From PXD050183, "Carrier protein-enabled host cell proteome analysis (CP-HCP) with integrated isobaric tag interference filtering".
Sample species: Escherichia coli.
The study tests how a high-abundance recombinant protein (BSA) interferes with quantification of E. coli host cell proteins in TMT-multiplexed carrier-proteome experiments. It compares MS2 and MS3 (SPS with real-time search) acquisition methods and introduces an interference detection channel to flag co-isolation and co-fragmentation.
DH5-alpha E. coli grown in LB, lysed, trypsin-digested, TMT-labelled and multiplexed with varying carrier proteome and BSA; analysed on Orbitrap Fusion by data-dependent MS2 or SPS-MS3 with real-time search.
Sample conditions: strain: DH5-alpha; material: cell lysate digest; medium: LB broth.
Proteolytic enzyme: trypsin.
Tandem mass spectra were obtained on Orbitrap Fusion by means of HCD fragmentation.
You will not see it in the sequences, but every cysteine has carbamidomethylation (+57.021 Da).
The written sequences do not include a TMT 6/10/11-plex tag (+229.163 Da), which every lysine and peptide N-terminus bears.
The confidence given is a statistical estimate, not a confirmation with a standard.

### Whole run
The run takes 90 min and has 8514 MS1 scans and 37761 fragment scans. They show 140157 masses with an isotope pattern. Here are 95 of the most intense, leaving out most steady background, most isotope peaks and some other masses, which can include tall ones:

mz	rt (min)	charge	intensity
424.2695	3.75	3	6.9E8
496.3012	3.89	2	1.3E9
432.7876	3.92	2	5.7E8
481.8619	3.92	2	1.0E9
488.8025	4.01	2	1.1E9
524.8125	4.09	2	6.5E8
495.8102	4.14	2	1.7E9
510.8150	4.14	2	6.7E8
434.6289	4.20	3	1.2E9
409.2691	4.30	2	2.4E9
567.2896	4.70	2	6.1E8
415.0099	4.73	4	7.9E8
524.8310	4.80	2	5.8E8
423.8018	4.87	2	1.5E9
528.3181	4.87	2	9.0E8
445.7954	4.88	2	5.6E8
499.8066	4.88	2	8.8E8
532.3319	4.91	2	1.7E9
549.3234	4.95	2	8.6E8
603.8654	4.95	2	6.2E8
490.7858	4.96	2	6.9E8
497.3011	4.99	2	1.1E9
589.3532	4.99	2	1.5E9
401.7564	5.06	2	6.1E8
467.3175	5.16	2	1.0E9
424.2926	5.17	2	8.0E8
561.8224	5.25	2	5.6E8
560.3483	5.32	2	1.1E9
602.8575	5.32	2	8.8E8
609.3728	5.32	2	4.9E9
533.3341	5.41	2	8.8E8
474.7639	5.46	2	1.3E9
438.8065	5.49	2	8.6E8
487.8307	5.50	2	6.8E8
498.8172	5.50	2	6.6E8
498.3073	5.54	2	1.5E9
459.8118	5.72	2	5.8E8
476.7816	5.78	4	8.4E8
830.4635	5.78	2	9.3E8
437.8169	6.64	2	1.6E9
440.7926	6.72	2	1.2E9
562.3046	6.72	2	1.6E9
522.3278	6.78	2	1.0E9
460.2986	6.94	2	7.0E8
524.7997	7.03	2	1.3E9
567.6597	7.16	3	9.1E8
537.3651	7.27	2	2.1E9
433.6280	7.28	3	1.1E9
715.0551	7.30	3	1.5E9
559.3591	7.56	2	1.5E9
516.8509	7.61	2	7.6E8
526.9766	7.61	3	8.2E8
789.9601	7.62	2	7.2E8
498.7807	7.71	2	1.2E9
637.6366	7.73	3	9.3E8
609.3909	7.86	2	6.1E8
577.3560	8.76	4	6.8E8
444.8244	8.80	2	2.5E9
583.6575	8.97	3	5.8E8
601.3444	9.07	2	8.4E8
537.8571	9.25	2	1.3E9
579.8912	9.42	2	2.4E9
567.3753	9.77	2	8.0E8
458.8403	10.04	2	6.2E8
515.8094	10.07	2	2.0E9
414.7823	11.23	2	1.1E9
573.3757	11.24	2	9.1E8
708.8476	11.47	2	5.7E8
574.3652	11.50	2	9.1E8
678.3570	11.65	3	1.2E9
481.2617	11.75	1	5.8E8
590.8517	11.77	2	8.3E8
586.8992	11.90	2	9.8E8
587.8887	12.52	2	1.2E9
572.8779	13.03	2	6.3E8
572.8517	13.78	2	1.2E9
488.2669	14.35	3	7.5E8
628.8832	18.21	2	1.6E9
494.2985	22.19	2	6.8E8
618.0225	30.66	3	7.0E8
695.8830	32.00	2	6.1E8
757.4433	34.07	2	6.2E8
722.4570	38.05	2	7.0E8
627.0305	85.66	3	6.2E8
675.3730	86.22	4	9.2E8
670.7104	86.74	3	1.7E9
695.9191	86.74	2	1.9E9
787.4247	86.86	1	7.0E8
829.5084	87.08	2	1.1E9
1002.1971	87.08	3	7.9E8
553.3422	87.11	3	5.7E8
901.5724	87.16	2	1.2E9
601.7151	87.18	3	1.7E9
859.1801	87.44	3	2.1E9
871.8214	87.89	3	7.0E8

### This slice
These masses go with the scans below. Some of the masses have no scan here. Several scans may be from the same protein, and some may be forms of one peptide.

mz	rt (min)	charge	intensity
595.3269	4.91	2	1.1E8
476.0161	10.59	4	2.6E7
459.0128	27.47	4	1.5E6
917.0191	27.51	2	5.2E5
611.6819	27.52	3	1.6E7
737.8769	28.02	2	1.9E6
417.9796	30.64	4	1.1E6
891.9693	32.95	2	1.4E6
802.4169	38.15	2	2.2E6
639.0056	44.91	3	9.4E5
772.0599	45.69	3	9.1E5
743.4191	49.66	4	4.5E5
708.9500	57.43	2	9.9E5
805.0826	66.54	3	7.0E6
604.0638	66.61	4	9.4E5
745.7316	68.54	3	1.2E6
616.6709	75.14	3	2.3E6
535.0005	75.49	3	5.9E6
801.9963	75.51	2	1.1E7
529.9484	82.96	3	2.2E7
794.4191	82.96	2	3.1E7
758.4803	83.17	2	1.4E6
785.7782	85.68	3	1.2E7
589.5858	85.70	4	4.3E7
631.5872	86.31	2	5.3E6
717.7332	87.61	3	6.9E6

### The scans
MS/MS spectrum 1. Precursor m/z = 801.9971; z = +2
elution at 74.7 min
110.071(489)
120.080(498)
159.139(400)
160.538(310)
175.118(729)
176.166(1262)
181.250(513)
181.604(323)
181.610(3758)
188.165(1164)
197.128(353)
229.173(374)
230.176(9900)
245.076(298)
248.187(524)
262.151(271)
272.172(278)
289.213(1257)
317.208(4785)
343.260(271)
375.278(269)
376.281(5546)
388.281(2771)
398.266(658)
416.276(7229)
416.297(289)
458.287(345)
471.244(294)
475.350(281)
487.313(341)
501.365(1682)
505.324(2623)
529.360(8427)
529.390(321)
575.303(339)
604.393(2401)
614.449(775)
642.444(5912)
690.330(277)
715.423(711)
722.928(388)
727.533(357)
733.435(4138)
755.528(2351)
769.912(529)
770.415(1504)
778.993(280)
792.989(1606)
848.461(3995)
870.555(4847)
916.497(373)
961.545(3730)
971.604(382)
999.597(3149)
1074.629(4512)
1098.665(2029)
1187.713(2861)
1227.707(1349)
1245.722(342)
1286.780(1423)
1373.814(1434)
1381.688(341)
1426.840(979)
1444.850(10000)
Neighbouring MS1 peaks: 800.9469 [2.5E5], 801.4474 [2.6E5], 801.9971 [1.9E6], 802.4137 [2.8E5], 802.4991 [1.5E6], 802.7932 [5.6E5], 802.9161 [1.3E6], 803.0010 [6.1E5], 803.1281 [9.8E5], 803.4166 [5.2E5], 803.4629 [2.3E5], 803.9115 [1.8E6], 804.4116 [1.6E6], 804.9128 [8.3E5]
What it could be: {"SVILLDEVEK": "99%"}
Source protein: Chaperone protein ClpB (clpB, P63285)
Fragment annotation: 376.281 -> y1+ | 505.324 -> y2+ | 604.393 -> y3+ | 733.435 -> y4+ | 848.461 -> y5+ | 961.545 -> y6+ | 1074.629 -> y7+ | 1187.713 -> y8+ | 1286.780 -> y9+ | 317.208 -> b1+ | 416.276 -> b2+ | 529.360 -> b3+ | 642.444 -> b4+ | 755.528 -> b5+ | 870.555 -> b6+ | 999.597 -> b7+ | 1098.665 -> b8+ | 1227.707 -> b9+ | 487.313 -> y2-H2O+ | 715.423 -> y4-H2O+ | 398.266 -> b2-H2O+ | 289.213 -> a1+ | 388.281 -> a2+ | 501.365 -> a3+ | 614.449 -> a4+ | 727.533 -> a5+ | 971.604 -> a7+ | 792.989 -> parent-H2O++ | 245.076 -> int(DE)

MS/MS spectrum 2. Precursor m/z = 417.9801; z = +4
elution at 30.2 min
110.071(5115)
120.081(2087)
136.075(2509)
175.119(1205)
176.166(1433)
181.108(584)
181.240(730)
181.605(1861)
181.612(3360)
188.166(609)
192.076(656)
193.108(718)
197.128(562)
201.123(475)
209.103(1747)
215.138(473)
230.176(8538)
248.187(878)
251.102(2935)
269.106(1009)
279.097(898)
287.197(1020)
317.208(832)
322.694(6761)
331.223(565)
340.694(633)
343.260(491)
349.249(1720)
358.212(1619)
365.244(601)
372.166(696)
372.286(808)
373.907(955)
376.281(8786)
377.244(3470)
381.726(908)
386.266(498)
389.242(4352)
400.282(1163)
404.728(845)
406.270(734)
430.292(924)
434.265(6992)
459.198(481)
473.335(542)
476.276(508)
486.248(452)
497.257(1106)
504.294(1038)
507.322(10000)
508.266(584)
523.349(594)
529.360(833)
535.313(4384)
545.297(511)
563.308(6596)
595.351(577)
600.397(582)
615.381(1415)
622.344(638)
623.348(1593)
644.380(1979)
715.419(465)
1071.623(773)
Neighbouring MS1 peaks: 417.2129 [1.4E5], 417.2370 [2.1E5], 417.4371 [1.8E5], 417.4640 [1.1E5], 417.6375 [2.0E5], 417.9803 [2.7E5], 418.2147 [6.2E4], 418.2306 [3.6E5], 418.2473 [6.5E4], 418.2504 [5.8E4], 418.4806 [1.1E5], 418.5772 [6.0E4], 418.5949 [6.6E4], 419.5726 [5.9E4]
What it could be: {"FGELDYAHMK": "99%"}
Source protein: Chaperone protein ClpB (clpB, P63285)
Fragment annotation: 376.281 -> y1+ | 507.322 -> y2+ | 644.380 -> y3+ | 322.694 -> y3++ | 715.419 -> y4+ | 358.212 -> y4++ | 497.257 -> y6++ | 377.244 -> b1+ | 434.265 -> b2+ | 563.308 -> b3+ | 545.297 -> b3-H2O+ | 349.249 -> a1+ | 406.270 -> a2+ | 535.313 -> a3+ | 110.071 -> imm. H | 120.081 -> imm. F | 136.075 -> imm. Y

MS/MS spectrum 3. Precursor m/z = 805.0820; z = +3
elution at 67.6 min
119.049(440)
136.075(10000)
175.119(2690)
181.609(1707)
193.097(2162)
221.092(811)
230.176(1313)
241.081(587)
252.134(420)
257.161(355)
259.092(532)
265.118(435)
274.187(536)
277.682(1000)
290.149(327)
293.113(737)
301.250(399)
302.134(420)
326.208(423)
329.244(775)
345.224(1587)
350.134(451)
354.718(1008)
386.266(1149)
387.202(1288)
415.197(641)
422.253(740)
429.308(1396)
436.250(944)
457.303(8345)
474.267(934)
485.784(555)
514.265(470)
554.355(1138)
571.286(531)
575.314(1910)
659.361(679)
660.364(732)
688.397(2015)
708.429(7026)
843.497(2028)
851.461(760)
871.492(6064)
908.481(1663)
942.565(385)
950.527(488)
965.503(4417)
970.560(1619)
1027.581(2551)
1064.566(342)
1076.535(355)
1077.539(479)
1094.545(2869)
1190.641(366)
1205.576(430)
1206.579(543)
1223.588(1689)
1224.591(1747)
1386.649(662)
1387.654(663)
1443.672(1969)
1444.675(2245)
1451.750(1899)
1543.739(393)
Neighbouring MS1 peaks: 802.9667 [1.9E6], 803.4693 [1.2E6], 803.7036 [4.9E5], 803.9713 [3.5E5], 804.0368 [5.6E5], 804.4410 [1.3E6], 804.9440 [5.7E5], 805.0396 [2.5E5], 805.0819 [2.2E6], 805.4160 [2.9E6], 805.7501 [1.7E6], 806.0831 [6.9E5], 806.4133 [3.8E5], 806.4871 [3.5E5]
What it could be: {"VGAPPGYVGYEEGGYLTEAVR": "99%"}
Source protein: Chaperone protein ClpB (clpB, P63285)
Fragment annotation: 175.119 -> y1+ | 274.187 -> y2+ | 345.224 -> y3+ | 474.267 -> y4+ | 575.314 -> y5+ | 688.397 -> y6+ | 851.461 -> y7+ | 908.481 -> y8+ | 965.503 -> y9+ | 1094.545 -> y10+ | 1223.588 -> y11+ | 1386.649 -> y12+ | 1443.672 -> y13+ | 708.429 -> b6+ | 871.492 -> b7+ | 970.560 -> b8+ | 1027.581 -> b9+ | 1190.641 -> b10+ | 257.161 -> y2-NH3+ | 1076.535 -> y10-H2O+ | 1205.576 -> y11-H2O+ | 843.497 -> a7+ | 942.565 -> a8+ | 193.097 -> int(GY-CO) | 221.092 -> int(GY) | 241.081 -> int(EE-H2O) | 252.134 -> int(PPG) | 259.092 -> int(EE) | 265.118 -> int(YE-CO) | 293.113 -> int(YE) | 302.134 -> int(TEA) | 350.134 -> int(GYE) | 415.197 -> int(PPGY) | 514.265 -> int(PPGYV) | 571.286 -> int(PPGYVG) | 136.075 -> imm. Y | 1206.579 -> y11-H2O+ isotope | 1224.591 -> y11+ isotope | 1387.654 -> y12+ isotope | 1444.675 -> y13+ isotope

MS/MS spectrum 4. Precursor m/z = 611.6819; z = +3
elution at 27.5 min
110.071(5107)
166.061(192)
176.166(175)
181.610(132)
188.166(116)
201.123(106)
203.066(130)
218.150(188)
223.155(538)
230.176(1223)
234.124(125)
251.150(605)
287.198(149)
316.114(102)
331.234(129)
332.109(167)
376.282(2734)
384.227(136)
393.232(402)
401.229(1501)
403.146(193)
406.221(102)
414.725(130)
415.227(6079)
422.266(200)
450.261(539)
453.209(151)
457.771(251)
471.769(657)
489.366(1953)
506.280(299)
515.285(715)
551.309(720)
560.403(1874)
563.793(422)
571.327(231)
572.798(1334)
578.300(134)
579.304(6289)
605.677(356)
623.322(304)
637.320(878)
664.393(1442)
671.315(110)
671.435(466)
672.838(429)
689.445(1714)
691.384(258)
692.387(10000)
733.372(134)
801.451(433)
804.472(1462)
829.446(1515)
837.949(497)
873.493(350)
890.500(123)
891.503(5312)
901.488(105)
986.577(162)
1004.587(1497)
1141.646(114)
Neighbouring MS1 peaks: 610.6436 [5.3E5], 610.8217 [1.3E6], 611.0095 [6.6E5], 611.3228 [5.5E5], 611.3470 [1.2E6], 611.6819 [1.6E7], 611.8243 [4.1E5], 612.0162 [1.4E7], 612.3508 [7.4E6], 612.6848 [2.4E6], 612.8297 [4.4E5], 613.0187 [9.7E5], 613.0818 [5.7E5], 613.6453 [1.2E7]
What it could be: {"GYEIHISDEALK": "99%"}
Source protein: Chaperone protein ClpB (clpB, P63285)
Fragment annotation: 376.282 -> y1+ | 489.366 -> y2+ | 560.403 -> y3+ | 689.445 -> y4+ | 804.472 -> y5+ | 891.503 -> y6+ | 1004.587 -> y7+ | 1141.646 -> y8+ | 571.327 -> y8++ | 450.261 -> b2+ | 579.304 -> b3+ | 692.387 -> b4+ | 829.446 -> b5+ | 415.227 -> b5++ | 471.769 -> b6++ | 515.285 -> b7++ | 572.798 -> b8++ | 637.320 -> b9++ | 672.838 -> b10++ | 671.435 -> y4-H2O+ | 873.493 -> y6-H2O+ | 986.577 -> y7-H2O+ | 406.221 -> b5-H2O++ | 506.280 -> b7-H2O++ | 563.793 -> b8-H2O++ | 422.266 -> a2+ | 551.309 -> a3+ | 664.393 -> a4+ | 801.451 -> a5+ | 605.677 -> parent-H2O+++ | 201.123 -> int(IS) | 203.066 -> int(SD) | 223.155 -> int(IH-CO) | 251.150 -> int(IH) | 316.114 -> int(DEA) | 332.109 -> int(SDE) | 403.146 -> int(SDEA) | 453.209 -> int(HISD) | 110.071 -> imm. H

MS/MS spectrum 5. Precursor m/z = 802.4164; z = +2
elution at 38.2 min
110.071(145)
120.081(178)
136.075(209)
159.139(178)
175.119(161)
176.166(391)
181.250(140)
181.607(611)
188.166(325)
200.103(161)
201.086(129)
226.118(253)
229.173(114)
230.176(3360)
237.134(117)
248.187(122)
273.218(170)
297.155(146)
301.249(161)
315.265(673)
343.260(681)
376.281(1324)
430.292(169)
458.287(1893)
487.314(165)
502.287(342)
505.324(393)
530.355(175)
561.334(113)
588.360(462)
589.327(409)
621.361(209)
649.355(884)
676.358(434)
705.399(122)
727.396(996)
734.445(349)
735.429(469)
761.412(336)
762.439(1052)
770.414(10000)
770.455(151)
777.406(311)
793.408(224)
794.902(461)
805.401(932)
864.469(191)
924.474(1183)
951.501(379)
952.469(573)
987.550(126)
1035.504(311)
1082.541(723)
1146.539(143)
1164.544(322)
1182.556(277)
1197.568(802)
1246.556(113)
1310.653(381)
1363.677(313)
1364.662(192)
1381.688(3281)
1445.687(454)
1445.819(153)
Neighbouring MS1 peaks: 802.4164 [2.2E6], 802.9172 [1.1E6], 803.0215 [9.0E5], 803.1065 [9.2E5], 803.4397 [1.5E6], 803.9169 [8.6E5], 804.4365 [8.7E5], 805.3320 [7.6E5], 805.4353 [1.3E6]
What it could be: {"IDMSEFM[Oxidation]EK": "99%"}
Source protein: Chaperone protein ClpB (clpB, P63285)
Fragment annotation: 376.281 -> y1+ | 505.324 -> y2+ | 1146.539 -> y7+ | 343.260 -> b1+ | 458.287 -> b2+ | 589.327 -> b3+ | 676.358 -> b4+ | 805.401 -> b5+ | 952.469 -> b6+ | 487.314 -> y2-H2O+ | 588.360 -> y3-CH4SO+ | 735.429 -> y4-CH4SO+ | 864.469 -> y5-CH4SO+ | 951.501 -> y6-CH4SO+ | 1082.541 -> y7-CH4SO+ | 1197.568 -> y8-CH4SO+ | 1035.504 -> b7-CH4SO+ | 315.265 -> a1+ | 430.292 -> a2+ | 561.334 -> a3+ | 777.406 -> a5+ | 924.474 -> a6+ | 770.414 -> parent-CH4SO++ | 793.408 -> parent-H2O++ | 120.081 -> imm. F

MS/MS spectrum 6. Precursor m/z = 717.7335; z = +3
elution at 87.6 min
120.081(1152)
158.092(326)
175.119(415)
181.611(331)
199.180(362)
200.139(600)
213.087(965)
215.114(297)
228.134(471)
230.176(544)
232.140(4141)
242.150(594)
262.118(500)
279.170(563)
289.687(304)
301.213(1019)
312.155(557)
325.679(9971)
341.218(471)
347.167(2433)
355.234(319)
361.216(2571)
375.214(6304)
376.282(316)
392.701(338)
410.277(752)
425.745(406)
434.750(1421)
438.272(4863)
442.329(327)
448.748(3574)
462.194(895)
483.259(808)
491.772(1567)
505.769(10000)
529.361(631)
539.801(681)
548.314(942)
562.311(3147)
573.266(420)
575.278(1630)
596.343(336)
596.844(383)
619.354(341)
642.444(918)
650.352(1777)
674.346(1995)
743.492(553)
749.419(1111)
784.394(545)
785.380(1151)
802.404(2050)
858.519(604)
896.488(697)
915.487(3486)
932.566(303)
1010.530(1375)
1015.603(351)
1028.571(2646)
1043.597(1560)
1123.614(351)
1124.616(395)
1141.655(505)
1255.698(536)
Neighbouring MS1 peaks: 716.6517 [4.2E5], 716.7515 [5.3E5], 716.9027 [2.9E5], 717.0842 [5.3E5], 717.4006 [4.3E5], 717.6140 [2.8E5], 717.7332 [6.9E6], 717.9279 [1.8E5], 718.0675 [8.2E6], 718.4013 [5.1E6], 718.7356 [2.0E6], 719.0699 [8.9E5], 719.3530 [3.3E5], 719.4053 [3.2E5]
What it could be: {"AHPDVFNILLQVLDDGR": "99%"}
Source protein: Chaperone protein ClpB (clpB, P63285)
Fragment annotation: 175.119 -> y1+ | 232.140 -> y2+ | 347.167 -> y3+ | 462.194 -> y4+ | 575.278 -> y5+ | 674.346 -> y6+ | 802.404 -> y7+ | 915.487 -> y8+ | 1028.571 -> y9+ | 1141.655 -> y10+ | 1255.698 -> y11+ | 438.272 -> b2+ | 650.352 -> b4+ | 325.679 -> b4++ | 749.419 -> b5+ | 375.214 -> b5++ | 896.488 -> b6+ | 448.748 -> b6++ | 1010.530 -> b7+ | 505.769 -> b7++ | 1123.614 -> b8+ | 562.311 -> b8++ | 158.092 -> y1-NH3+ | 215.114 -> y2-NH3+ | 784.394 -> y7-H2O+ | 785.380 -> y7-NH3+ | 392.701 -> y7-H2O++ | 1124.616 -> y10-NH3+ | 619.354 -> y11-H2O++ | 410.277 -> a2+ | 200.139 -> int(NI-CO) | 213.087 -> int(PD) | 228.134 -> int(NI) | 242.150 -> int(LQ) | 262.118 -> int(FN) | 312.155 -> int(PDV) | 341.218 -> int(NIL) | 355.234 -> int(LLQ) | 573.266 -> int(PDVFN) | 120.081 -> imm. F

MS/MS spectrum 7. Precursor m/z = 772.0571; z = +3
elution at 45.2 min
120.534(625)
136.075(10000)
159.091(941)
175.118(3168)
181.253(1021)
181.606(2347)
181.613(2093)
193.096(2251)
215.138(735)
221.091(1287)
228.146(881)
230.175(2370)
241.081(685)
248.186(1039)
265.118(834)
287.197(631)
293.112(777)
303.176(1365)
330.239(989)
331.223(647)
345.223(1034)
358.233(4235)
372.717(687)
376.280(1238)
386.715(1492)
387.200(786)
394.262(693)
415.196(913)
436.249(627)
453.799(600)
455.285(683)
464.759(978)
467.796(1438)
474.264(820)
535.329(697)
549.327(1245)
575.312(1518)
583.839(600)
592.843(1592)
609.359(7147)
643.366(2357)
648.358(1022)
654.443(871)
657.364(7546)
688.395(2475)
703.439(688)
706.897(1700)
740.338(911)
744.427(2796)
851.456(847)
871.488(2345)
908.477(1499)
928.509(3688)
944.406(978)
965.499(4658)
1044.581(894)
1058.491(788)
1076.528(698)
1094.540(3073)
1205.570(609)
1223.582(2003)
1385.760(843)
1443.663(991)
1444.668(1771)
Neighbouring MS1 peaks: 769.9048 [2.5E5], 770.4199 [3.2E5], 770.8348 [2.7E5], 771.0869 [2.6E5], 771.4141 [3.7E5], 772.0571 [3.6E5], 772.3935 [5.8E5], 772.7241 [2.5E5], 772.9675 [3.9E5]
Relative to scan 3, the neutral mass is about 99.07 Da lighter. Shared peaks include scan 3's y5+, y6+, y7+, y8+, y9+, y10+, y11+ and y13+. Shifted by that mass: scan 3's b6+ to 609.359 (b5+ here), b8+ to 871.488 (b7+ here), b9+ to 928.509 (b8+ here).
What it could be: {"GAPPGYVGYEEGGYLTEAVR": "99%"}
Source protein: Chaperone protein ClpB (clpB, P63285)
Fragment annotation: 175.118 -> y1+ | 345.223 -> y3+ | 474.264 -> y4+ | 575.312 -> y5+ | 688.395 -> y6+ | 851.456 -> y7+ | 908.477 -> y8+ | 965.499 -> y9+ | 1094.540 -> y10+ | 1223.582 -> y11+ | 1443.663 -> y13+ | 455.285 -> b3+ | 609.359 -> b5+ | 871.488 -> b7+ | 928.509 -> b8+ | 1076.528 -> y10-H2O+ | 1205.570 -> y11-H2O+ | 193.096 -> int(GY-CO) | 215.138 -> int(LT) | 221.091 -> int(GY) | 265.118 -> int(YE-CO) | 293.112 -> int(YE) | 415.196 -> int(PPGY) | 136.075 -> imm. Y

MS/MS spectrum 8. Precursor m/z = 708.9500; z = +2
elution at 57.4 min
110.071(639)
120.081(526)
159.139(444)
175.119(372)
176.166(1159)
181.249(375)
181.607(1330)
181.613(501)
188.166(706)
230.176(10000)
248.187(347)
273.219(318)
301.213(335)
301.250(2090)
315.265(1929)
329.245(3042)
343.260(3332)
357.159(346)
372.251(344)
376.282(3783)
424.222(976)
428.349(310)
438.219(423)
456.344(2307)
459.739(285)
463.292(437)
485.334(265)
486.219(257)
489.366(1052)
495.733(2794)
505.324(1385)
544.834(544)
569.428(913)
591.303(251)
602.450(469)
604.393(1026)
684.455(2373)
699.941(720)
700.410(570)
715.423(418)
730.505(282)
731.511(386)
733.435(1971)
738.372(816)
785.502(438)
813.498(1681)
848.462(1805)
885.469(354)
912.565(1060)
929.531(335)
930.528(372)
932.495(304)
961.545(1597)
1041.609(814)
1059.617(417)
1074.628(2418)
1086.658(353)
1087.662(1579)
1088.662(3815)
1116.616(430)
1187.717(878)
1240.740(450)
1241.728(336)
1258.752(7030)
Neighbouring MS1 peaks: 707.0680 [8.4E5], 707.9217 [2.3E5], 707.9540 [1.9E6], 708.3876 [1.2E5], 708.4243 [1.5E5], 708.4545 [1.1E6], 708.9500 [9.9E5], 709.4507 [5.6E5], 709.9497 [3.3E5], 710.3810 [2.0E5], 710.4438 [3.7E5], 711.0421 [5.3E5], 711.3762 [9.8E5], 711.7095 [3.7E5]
Against scan 1, the neutral mass is about 186.09 Da lighter. Recurring here: scan 1's y1+, y2+, y3+, y4+, y5+, y6+ and y7+. Shifted by that mass: that scan's b3+ to 343.260 (b1+ here), b4+ to 456.344 (b2+ here), b5+ to 569.428 (b3+ here), b6+ to 684.455 (b4+ here), b7+ to 813.498 (b5+ here).
What it could be: {"ILLDEVEK": "90%"}
Source protein: Chaperone protein ClpB (clpB, P63285)
Fragment annotation: 376.282 -> y1+ | 505.324 -> y2+ | 604.393 -> y3+ | 733.435 -> y4+ | 848.462 -> y5+ | 961.545 -> y6+ | 1074.628 -> y7+ | 343.260 -> b1+ | 456.344 -> b2+ | 569.428 -> b3+ | 684.455 -> b4+ | 813.498 -> b5+ | 912.565 -> b6+ | 1041.609 -> b7+ | 715.423 -> y4-H2O+ | 315.265 -> a1+ | 428.349 -> a2+ | 785.502 -> a5+ | 699.941 -> parent-H2O++

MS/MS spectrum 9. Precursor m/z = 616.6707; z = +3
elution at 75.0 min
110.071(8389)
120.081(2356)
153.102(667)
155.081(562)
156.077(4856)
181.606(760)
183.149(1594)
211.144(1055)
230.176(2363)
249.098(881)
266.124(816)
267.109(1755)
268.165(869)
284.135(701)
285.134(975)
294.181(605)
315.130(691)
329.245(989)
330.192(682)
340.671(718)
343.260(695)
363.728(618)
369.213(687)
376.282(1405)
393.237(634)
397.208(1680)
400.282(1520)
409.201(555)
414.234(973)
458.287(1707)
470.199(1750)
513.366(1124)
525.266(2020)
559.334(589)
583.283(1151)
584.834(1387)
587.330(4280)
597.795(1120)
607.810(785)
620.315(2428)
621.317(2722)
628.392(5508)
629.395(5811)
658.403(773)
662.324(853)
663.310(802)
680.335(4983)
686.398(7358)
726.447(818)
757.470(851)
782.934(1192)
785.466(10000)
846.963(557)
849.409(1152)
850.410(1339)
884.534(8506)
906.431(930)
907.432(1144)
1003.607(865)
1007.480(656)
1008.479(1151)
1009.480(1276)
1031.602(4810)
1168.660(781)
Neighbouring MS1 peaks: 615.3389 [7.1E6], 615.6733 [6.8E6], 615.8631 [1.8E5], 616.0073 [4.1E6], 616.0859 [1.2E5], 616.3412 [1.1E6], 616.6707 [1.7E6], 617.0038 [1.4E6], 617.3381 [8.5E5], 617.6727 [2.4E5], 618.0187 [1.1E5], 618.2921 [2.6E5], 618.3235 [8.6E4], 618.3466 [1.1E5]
What it could be: {"IDEVVVFHPLGEQH": "99%"}
Source protein: Chaperone protein ClpB (clpB, P63285)
Fragment annotation: 156.077 -> y1+ | 284.135 -> y2+ | 470.199 -> y4+ | 583.283 -> y5+ | 680.335 -> y6+ | 340.671 -> y6++ | 409.201 -> y7++ | 343.260 -> b1+ | 458.287 -> b2+ | 587.330 -> b3+ | 686.398 -> b4+ | 785.466 -> b5+ | 884.534 -> b6+ | 1031.602 -> b7+ | 1168.660 -> b8+ | 584.834 -> b8++ | 782.934 -> b12++ | 846.963 -> b13++ | 266.124 -> y2-H2O+ | 267.109 -> y2-NH3+ | 662.324 -> y6-H2O+ | 663.310 -> y6-NH3+ | 559.334 -> a3+ | 658.403 -> a4+ | 757.470 -> a5+ | 1003.607 -> a7+ | 183.149 -> int(PL-CO) | 211.144 -> int(PL) | 268.165 -> int(PLG) | 285.134 -> int(FH) | 315.130 -> int(GEQ) | 397.208 -> int(PLGE) | 525.266 -> int(PLGEQ) | 110.071 -> imm. H | 120.081 -> imm. F

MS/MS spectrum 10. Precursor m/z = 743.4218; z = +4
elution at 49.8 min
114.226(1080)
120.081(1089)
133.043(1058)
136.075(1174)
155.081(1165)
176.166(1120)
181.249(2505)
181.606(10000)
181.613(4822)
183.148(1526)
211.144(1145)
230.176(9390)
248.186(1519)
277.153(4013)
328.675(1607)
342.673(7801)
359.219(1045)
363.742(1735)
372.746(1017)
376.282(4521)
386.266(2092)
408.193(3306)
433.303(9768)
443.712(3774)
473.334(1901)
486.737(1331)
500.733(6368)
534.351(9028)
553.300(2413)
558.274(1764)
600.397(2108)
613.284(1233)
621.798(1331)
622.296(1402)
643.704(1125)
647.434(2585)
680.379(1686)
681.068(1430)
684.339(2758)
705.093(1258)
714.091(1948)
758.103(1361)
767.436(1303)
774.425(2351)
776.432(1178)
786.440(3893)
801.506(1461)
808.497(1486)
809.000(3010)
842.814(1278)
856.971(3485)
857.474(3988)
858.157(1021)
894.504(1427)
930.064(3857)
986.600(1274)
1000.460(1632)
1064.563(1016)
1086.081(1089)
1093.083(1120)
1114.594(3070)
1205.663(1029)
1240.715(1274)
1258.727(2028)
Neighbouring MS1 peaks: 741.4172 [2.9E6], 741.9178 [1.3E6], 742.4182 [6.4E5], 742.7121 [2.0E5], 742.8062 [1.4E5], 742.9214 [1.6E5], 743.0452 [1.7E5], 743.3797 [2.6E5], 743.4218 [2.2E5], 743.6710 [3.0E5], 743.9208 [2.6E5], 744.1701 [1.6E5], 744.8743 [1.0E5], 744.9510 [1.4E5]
What it could be: {"EHGMMANIEIKPTTGTGPLTGK": "99%"}
Source protein: Glycerophosphodiester phosphodiesterase, cytoplasmic (ugpQ, P10908)
Fragment annotation: 376.282 -> y1+ | 433.303 -> y2+ | 534.351 -> y3+ | 647.434 -> y4+ | 372.746 -> y5++ | 801.506 -> y6+ | 1258.727 -> y11+ | 808.497 -> y12++ | 359.219 -> b1+ | 553.300 -> b3+ | 277.153 -> b3++ | 684.339 -> b4+ | 342.673 -> b4++ | 408.193 -> b5++ | 443.712 -> b6++ | 1000.460 -> b7+ | 500.733 -> b7++ | 621.798 -> b9++ | 856.971 -> b11++ | 363.742 -> y5-H2O++ | 1240.715 -> y11-H2O+ | 613.284 -> b9-NH3++ | 155.081 -> int(GP) | 183.148 -> int(PL-CO) | 211.144 -> int(PL) | 600.397 -> int(EIK) | 622.296 -> b9++ isotope | 857.474 -> b11++ isotope

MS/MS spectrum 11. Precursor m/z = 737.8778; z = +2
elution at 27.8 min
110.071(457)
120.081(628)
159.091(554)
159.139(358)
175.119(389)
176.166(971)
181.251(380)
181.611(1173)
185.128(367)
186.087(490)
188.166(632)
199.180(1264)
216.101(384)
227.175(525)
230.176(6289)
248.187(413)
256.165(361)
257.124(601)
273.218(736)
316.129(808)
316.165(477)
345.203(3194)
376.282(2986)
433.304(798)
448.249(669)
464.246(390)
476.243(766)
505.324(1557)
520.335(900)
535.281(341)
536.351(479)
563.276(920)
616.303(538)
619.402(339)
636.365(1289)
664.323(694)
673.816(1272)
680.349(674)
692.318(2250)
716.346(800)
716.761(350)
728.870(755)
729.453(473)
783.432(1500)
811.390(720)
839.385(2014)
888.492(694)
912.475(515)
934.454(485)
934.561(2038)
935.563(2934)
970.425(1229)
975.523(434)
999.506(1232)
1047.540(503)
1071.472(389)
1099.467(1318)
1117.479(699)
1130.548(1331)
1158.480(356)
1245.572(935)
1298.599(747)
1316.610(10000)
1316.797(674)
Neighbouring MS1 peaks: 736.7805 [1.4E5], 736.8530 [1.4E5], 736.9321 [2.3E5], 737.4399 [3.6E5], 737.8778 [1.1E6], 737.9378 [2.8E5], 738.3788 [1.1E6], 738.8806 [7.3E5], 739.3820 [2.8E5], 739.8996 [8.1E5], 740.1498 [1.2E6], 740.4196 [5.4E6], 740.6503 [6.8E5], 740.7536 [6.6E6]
What it could be: {"DMSEFMEK": "99%"}
Source protein: Chaperone protein ClpB (clpB, P63285)
Fragment annotation: 376.282 -> y1+ | 505.324 -> y2+ | 636.365 -> y3+ | 783.432 -> y4+ | 912.475 -> y5+ | 999.506 -> y6+ | 1130.548 -> y7+ | 345.203 -> b1+ | 476.243 -> b2+ | 563.276 -> b3+ | 692.318 -> b4+ | 839.385 -> b5+ | 970.425 -> b6+ | 1099.467 -> b7+ | 448.249 -> a2+ | 535.281 -> a3+ | 664.323 -> a4+ | 811.390 -> a5+ | 1071.472 -> a7+ | 728.870 -> parent-H2O++ | 120.081 -> imm. F

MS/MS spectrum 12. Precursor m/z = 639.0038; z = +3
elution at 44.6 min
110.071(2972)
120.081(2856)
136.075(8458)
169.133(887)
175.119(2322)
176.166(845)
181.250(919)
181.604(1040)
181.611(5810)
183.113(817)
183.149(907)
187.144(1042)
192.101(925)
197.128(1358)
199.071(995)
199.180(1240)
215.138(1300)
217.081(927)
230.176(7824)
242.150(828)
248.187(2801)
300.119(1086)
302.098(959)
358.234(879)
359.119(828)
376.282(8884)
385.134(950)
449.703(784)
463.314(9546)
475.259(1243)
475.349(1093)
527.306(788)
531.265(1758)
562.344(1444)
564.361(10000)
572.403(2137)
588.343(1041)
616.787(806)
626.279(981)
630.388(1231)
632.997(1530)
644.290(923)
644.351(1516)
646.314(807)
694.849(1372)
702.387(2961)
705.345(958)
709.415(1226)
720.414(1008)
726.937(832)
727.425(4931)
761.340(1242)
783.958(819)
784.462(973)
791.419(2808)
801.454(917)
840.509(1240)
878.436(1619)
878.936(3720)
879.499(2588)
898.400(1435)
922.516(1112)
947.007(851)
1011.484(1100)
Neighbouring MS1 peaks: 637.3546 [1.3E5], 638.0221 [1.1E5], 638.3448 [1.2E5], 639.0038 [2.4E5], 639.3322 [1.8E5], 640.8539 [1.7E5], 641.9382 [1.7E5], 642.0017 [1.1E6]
What it could be: {"DGEIFLLHDDNLER": "99%"}
Source protein: Glycerophosphodiester phosphodiesterase, cytoplasmic (ugpQ, P10908)
Fragment annotation: 175.119 -> y1+ | 646.314 -> y5+ | 761.340 -> y6+ | 898.400 -> y7+ | 449.703 -> y7++ | 1011.484 -> y8+ | 531.265 -> b3+ | 644.351 -> b4+ | 791.419 -> b5+ | 632.997 -> parent-H2O+++ | 110.071 -> imm. H | 120.081 -> imm. F

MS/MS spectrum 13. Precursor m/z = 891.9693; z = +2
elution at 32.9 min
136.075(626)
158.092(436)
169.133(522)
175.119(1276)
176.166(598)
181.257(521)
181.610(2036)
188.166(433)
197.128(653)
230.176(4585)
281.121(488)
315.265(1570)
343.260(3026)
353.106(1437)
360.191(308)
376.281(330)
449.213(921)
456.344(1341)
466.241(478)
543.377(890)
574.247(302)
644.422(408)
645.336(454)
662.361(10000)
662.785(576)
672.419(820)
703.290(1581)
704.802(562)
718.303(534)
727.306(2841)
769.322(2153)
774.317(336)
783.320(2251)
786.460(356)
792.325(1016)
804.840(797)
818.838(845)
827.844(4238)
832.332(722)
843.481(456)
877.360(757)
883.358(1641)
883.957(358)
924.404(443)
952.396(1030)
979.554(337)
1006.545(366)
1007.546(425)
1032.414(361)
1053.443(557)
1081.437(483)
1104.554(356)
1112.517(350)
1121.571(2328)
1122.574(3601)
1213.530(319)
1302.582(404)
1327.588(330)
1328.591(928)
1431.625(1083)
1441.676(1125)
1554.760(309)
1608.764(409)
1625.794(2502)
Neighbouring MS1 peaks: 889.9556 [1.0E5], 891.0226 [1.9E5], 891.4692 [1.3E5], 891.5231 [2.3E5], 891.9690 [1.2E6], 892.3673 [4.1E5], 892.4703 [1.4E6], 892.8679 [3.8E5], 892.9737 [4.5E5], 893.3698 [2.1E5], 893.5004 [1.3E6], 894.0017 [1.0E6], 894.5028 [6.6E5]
What it could be: {"LLSENGYDPVYGAR": "99%"}
Source protein: Chaperone protein ClpB (clpB, P63285)
Fragment annotation: 175.119 -> y1+ | 466.241 -> y4+ | 662.361 -> y6+ | 1327.588 -> y12+ | 343.260 -> b1+ | 456.344 -> b2+ | 543.377 -> b3+ | 672.419 -> b4+ | 786.460 -> b5+ | 843.481 -> b6+ | 1006.545 -> b7+ | 1121.571 -> b8+ | 158.092 -> y1-NH3+ | 449.213 -> y4-NH3+ | 645.336 -> y6-NH3+ | 1104.554 -> b8-NH3+ | 315.265 -> a1+ | 644.422 -> a4+ | 360.191 -> int(PVY) | 136.075 -> imm. Y | 1007.546 -> b7+ isotope

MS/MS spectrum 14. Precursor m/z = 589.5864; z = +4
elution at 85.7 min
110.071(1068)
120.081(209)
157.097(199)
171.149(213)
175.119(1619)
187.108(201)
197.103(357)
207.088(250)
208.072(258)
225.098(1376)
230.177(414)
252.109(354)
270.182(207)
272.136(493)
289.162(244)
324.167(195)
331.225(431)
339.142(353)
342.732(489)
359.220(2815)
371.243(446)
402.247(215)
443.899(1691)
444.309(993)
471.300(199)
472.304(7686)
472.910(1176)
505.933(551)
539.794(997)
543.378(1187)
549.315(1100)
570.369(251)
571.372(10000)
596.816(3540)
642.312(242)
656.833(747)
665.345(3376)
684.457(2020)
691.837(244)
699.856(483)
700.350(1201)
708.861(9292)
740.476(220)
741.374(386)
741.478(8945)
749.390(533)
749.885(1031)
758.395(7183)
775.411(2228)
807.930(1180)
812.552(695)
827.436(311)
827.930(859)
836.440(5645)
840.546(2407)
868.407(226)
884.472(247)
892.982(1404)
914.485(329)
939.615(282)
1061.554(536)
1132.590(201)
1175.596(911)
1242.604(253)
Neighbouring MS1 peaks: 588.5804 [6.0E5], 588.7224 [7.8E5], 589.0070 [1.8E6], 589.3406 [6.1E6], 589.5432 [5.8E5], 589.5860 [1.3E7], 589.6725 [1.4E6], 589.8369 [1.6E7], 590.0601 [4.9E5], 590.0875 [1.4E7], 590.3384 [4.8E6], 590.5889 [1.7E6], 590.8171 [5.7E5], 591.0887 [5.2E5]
What it could be: {"ELVLGVVSHNFRPEFINR": "99%"}
Source protein: Chaperone protein ClpB (clpB, P63285)
Fragment annotation: 175.119 -> y1+ | 289.162 -> y2+ | 402.247 -> y3+ | 549.315 -> y4+ | 775.411 -> y6+ | 539.794 -> y8++ | 596.816 -> y9++ | 665.345 -> y10++ | 443.899 -> y10+++ | 708.861 -> y11++ | 472.910 -> y11+++ | 758.395 -> y12++ | 505.933 -> y12+++ | 807.930 -> y13++ | 836.440 -> y14++ | 892.982 -> y15++ | 684.457 -> b4+ | 741.478 -> b5+ | 840.546 -> b6+ | 939.615 -> b7+ | 272.136 -> y2-NH3+ | 914.485 -> y7-NH3+ | 1061.554 -> y8-NH3+ | 1175.596 -> y9-NH3+ | 656.833 -> y10-NH3++ | 699.856 -> y11-H2O++ | 700.350 -> y11-NH3++ | 749.390 -> y12-H2O++ | 749.885 -> y12-NH3++ | 827.436 -> y14-H2O++ | 827.930 -> y14-NH3++ | 884.472 -> y15-NH3++ | 157.097 -> int(GV) | 187.108 -> int(VS) | 197.103 -> int(SH-CO) | 207.088 -> int(SH-H2O) | 225.098 -> int(SH) | 252.109 -> int(HN) | 270.182 -> int(VLG) | 324.167 -> int(VSH) | 339.142 -> int(SHN) | 110.071 -> imm. H | 120.081 -> imm. F

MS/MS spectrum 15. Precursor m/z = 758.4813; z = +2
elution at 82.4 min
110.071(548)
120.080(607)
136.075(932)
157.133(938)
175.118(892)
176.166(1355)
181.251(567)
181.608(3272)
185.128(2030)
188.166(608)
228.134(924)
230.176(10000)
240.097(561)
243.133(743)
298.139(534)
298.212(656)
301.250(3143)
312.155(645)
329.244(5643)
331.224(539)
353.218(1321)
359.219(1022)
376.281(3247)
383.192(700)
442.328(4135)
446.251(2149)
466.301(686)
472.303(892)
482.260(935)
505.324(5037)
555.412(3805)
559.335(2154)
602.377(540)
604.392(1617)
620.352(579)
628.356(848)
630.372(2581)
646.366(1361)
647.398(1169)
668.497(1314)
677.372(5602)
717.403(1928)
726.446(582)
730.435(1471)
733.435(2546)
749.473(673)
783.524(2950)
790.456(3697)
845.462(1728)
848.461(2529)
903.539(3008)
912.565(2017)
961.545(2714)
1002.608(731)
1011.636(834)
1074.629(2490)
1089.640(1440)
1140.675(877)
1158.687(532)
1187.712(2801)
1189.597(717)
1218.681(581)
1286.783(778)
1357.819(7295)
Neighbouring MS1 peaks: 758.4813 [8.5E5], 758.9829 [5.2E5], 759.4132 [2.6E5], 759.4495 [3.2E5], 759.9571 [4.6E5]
Relative to scan 1, this peptide measures about 87.03 Da lighter. Shared peaks include scan 1's y1+, y2+, y3+, y4+, y5+, y6+, y7+ and y8+. Shifted by that mass: that scan's b2+ to 329.244 (b1+ here), b3+ to 442.328 (b2+ here), b4+ to 555.412 (b3+ here), b5+ to 668.497 (b4+ here), b6+ to 783.524 (b5+ here).
What it could be: {"VILLDEVEK": "99%"}
Source protein: Chaperone protein ClpB (clpB, P63285)
Fragment annotation: 376.281 -> y1+ | 505.324 -> y2+ | 604.392 -> y3+ | 733.435 -> y4+ | 848.461 -> y5+ | 961.545 -> y6+ | 1074.629 -> y7+ | 1187.712 -> y8+ | 329.244 -> b1+ | 442.328 -> b2+ | 555.412 -> b3+ | 668.497 -> b4+ | 783.524 -> b5+ | 912.565 -> b6+ | 1011.636 -> b7+ | 1140.675 -> b8+ | 301.250 -> a1+ | 749.473 -> parent-H2O++

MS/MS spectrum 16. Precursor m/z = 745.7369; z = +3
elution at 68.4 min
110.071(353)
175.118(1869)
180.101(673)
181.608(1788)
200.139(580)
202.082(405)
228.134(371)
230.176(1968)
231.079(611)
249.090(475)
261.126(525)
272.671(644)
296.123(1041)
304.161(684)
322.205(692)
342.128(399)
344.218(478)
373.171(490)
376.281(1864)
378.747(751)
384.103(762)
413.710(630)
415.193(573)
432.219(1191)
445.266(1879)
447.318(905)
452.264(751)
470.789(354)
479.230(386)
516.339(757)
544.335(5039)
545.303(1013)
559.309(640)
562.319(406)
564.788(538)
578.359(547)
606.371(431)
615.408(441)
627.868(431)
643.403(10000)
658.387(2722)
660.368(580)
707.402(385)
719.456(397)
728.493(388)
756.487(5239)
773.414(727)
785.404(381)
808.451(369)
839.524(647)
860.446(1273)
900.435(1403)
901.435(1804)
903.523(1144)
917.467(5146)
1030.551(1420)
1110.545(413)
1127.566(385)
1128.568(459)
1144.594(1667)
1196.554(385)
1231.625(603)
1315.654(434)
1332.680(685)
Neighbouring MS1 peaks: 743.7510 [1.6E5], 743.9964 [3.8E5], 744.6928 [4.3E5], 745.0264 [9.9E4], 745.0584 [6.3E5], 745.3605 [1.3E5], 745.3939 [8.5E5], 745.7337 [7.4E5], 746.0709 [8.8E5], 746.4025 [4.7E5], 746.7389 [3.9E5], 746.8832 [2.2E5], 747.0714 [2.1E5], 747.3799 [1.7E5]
What it could be: {"NTVVIM[Oxidation]TSNLGSDLIQER": "99%"}
Source protein: Chaperone protein ClpB (clpB, P63285)
Fragment annotation: 175.118 -> y1+ | 304.161 -> y2+ | 432.219 -> y3+ | 545.303 -> y4+ | 658.387 -> y5+ | 773.414 -> y6+ | 860.446 -> y7+ | 917.467 -> y8+ | 1030.551 -> y9+ | 1144.594 -> y10+ | 1231.625 -> y11+ | 1332.680 -> y12+ | 643.403 -> b4+ | 756.487 -> b5+ | 903.523 -> b6+ | 415.193 -> y3-NH3+ | 900.435 -> y8-NH3+ | 1127.566 -> y10-NH3+ | 1315.654 -> y12-NH3+ | 516.339 -> a3+ | 200.139 -> int(NL-CO) | 202.082 -> int(SN) | 228.134 -> int(NL) | 231.079 -> int(M[Oxidation]T-H2O) | 249.090 -> int(M[Oxidation]T) | 261.126 -> int(IM[Oxidation]) | 373.171 -> int(LGSD) | 1128.568 -> y10-NH3+ isotope

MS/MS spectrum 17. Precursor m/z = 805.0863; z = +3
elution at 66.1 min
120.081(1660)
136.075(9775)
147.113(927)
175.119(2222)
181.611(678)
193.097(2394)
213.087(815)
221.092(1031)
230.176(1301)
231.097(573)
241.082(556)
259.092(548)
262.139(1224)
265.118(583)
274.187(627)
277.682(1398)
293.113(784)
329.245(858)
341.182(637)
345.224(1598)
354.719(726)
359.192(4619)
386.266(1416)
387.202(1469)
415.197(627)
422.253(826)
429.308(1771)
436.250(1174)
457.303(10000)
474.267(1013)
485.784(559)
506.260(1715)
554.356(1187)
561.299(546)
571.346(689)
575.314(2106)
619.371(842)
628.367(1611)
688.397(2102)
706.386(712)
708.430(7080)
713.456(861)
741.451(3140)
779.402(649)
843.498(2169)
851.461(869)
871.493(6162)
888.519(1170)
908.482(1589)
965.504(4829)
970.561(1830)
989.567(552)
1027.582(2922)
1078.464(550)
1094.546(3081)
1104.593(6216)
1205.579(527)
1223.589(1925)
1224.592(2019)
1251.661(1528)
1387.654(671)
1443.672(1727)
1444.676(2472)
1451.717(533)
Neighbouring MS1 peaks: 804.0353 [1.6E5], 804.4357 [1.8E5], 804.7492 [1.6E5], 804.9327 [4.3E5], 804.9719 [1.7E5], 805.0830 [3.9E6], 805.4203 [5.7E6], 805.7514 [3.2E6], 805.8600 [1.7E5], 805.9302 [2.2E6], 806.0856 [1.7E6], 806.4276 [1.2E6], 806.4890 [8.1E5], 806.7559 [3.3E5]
The same precursor as scan 3, but 2 min earlier. Shared peaks include that scan's y5+, y6+, y7+, y8+, y9+, y10+, y11+ and y13+.
What it could be: {"VGAPPGYVGYEEGGYLTEAVR": "99%"}
Source protein: Chaperone protein ClpB (clpB, P63285)
Fragment annotation: 175.119 -> y1+ | 274.187 -> y2+ | 345.224 -> y3+ | 474.267 -> y4+ | 575.314 -> y5+ | 688.397 -> y6+ | 851.461 -> y7+ | 908.482 -> y8+ | 965.504 -> y9+ | 1094.546 -> y10+ | 1223.589 -> y11+ | 1443.672 -> y13+ | 708.430 -> b6+ | 871.493 -> b7+ | 970.561 -> b8+ | 1027.582 -> b9+ | 1205.579 -> y11-H2O+ | 843.498 -> a7+ | 193.097 -> int(GY-CO) | 213.087 -> int(TE-H2O) | 221.092 -> int(GY) | 231.097 -> int(TE) | 241.082 -> int(EE-H2O) | 259.092 -> int(EE) | 265.118 -> int(YE-CO) | 293.113 -> int(YE) | 415.197 -> int(PPGY) | 136.075 -> imm. Y | 1224.592 -> y11+ isotope | 1444.676 -> y13+ isotope

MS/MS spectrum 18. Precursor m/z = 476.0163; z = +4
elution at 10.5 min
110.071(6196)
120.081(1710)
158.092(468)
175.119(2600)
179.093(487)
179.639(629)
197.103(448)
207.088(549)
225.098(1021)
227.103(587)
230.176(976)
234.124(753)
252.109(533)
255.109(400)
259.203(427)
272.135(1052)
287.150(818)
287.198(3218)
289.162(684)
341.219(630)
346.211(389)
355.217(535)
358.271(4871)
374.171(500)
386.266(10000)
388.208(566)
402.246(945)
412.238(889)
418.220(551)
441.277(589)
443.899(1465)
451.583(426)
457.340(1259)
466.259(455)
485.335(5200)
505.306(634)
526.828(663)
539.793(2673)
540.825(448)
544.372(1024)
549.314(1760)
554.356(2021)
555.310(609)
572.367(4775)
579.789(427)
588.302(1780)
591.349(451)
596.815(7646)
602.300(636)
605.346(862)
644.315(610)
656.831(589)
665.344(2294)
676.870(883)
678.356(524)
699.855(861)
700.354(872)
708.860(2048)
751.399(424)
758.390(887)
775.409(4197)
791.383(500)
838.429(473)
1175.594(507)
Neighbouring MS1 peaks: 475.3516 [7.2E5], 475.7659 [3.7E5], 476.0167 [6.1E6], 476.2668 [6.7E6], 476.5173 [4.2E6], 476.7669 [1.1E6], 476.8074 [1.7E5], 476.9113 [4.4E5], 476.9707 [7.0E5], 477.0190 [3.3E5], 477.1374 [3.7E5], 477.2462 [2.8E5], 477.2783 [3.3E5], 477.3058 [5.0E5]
Compared with scan 14, the neutral mass is about 454.28 Da lighter. The peaks in common include that scan's y4+, y6+, y8++, y9++, y10++, y10+++, y11++ and y12++.
What it could be: {"GVVSHNFRPEFINR": "99%"}
Source protein: Chaperone protein ClpB (clpB, P63285)
Fragment annotation: 175.119 -> y1+ | 289.162 -> y2+ | 402.246 -> y3+ | 549.314 -> y4+ | 678.356 -> y5+ | 775.409 -> y6+ | 388.208 -> y6++ | 466.259 -> y7++ | 539.793 -> y8++ | 596.815 -> y9++ | 665.344 -> y10++ | 443.899 -> y10+++ | 708.860 -> y11++ | 758.390 -> y12++ | 355.217 -> b5++ | 412.238 -> b6++ | 676.870 -> b10++ | 451.583 -> b10+++ | 158.092 -> y1-NH3+ | 272.135 -> y2-NH3+ | 1175.594 -> y9-NH3+ | 588.302 -> y9-NH3++ | 656.831 -> y10-NH3++ | 699.855 -> y11-H2O++ | 700.354 -> y11-NH3++ | 346.211 -> b5-H2O++ | 555.310 -> b8-NH3++ | 197.103 -> int(SH-CO) | 207.088 -> int(SH-H2O) | 225.098 -> int(SH) | 227.103 -> int(PE) | 252.109 -> int(HN) | 374.171 -> int(PEF) | 418.220 -> int(NFR) | 110.071 -> imm. H | 120.081 -> imm. F

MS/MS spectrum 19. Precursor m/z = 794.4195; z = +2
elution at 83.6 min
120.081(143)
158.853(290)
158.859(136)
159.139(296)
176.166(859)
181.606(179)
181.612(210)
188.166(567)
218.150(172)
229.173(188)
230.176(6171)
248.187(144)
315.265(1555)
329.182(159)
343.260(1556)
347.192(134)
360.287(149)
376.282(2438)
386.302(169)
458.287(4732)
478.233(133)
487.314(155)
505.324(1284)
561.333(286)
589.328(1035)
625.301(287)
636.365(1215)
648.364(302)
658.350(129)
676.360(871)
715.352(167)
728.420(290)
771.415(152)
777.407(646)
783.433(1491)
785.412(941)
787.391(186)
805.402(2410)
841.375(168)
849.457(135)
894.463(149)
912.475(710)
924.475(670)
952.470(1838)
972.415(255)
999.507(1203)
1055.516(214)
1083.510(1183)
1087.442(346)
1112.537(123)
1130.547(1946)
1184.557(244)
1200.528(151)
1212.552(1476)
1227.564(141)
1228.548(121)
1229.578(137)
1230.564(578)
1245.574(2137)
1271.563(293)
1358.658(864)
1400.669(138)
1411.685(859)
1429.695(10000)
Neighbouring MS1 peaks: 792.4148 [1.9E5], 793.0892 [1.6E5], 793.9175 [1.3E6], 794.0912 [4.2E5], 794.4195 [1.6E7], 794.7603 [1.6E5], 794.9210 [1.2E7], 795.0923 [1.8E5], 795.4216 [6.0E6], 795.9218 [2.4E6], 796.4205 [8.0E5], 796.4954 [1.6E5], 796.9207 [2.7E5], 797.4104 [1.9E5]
Against scan 5, this peptide measures about 15.99 Da lighter. The peaks in common include scan 5's b1+, b2+, b3+, b4+, b5+, b6+, y1+ and y2+. Shifted by that mass: scan 5's y7+ to 1130.547.
What it could be: {"IDMSEFMEK": "99%"}
Source protein: Chaperone protein ClpB (clpB, P63285)
Fragment annotation: 376.282 -> y1+ | 505.324 -> y2+ | 636.365 -> y3+ | 783.433 -> y4+ | 912.475 -> y5+ | 999.507 -> y6+ | 1130.547 -> y7+ | 1245.574 -> y8+ | 343.260 -> b1+ | 458.287 -> b2+ | 589.328 -> b3+ | 676.360 -> b4+ | 805.402 -> b5+ | 952.470 -> b6+ | 1083.510 -> b7+ | 1212.552 -> b8+ | 487.314 -> y2-H2O+ | 894.463 -> y5-H2O+ | 1112.537 -> y7-H2O+ | 1227.564 -> y8-H2O+ | 1228.548 -> y8-NH3+ | 658.350 -> b4-H2O+ | 787.391 -> b5-H2O+ | 315.265 -> a1+ | 561.333 -> a3+ | 648.364 -> a4+ | 777.407 -> a5+ | 924.475 -> a6+ | 1055.516 -> a7+ | 1184.557 -> a8+ | 785.412 -> parent-H2O++ | 120.081 -> imm. F

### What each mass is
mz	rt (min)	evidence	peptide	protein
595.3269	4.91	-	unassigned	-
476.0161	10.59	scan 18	GVVSHNFRPEFINR	clpB
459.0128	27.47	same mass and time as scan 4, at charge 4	GYEIHISDEALK	clpB
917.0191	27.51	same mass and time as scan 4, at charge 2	GYEIHISDEALK	clpB
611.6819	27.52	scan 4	GYEIHISDEALK	clpB
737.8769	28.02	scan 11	DMSEFMEK	clpB
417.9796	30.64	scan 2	FGELDYAHMK	clpB
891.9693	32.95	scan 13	LLSENGYDPVYGAR	clpB
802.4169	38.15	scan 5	IDMSEFM[Oxidation]EK	clpB
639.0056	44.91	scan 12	DGEIFLLHDDNLER	ugpQ
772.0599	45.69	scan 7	GAPPGYVGYEEGGYLTEAVR	clpB
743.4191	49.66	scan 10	EHGMMANIEIKPTTGTGPLTGK	ugpQ
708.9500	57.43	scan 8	ILLDEVEK	clpB
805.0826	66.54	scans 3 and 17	VGAPPGYVGYEEGGYLTEAVR	clpB
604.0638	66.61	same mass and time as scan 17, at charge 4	VGAPPGYVGYEEGGYLTEAVR	clpB
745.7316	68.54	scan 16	NTVVIM[Oxidation]TSNLGSDLIQER	clpB
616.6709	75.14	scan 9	IDEVVVFHPLGEQH	clpB
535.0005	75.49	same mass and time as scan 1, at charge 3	SVILLDEVEK	clpB
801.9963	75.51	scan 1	SVILLDEVEK	clpB
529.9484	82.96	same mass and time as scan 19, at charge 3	IDMSEFMEK	clpB
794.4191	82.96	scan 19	IDMSEFMEK	clpB
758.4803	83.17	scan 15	VILLDEVEK	clpB
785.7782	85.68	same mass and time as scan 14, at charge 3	ELVLGVVSHNFRPEFINR	clpB
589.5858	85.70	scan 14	ELVLGVVSHNFRPEFINR	clpB
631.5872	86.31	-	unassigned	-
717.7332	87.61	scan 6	AHPDVFNILLQVLDDGR	clpB

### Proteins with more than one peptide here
- Scans 1, 2, 3, 4, 5, 6, 7, 8, 9, 11, 13, 14, 15, 16, 17, 18 and 19: 15 peptides of Chaperone protein ClpB (clpB, P63285). These scans cover residues 632-640, 647-667, 672-698, 711-770 and 790-815 of its 857 residues.
- Scans 10 and 12: 2 peptides of Glycerophosphodiester phosphodiesterase, cytoplasmic (ugpQ, P10908). These scans cover residues 47-60 and 106-127 of its 247 residues.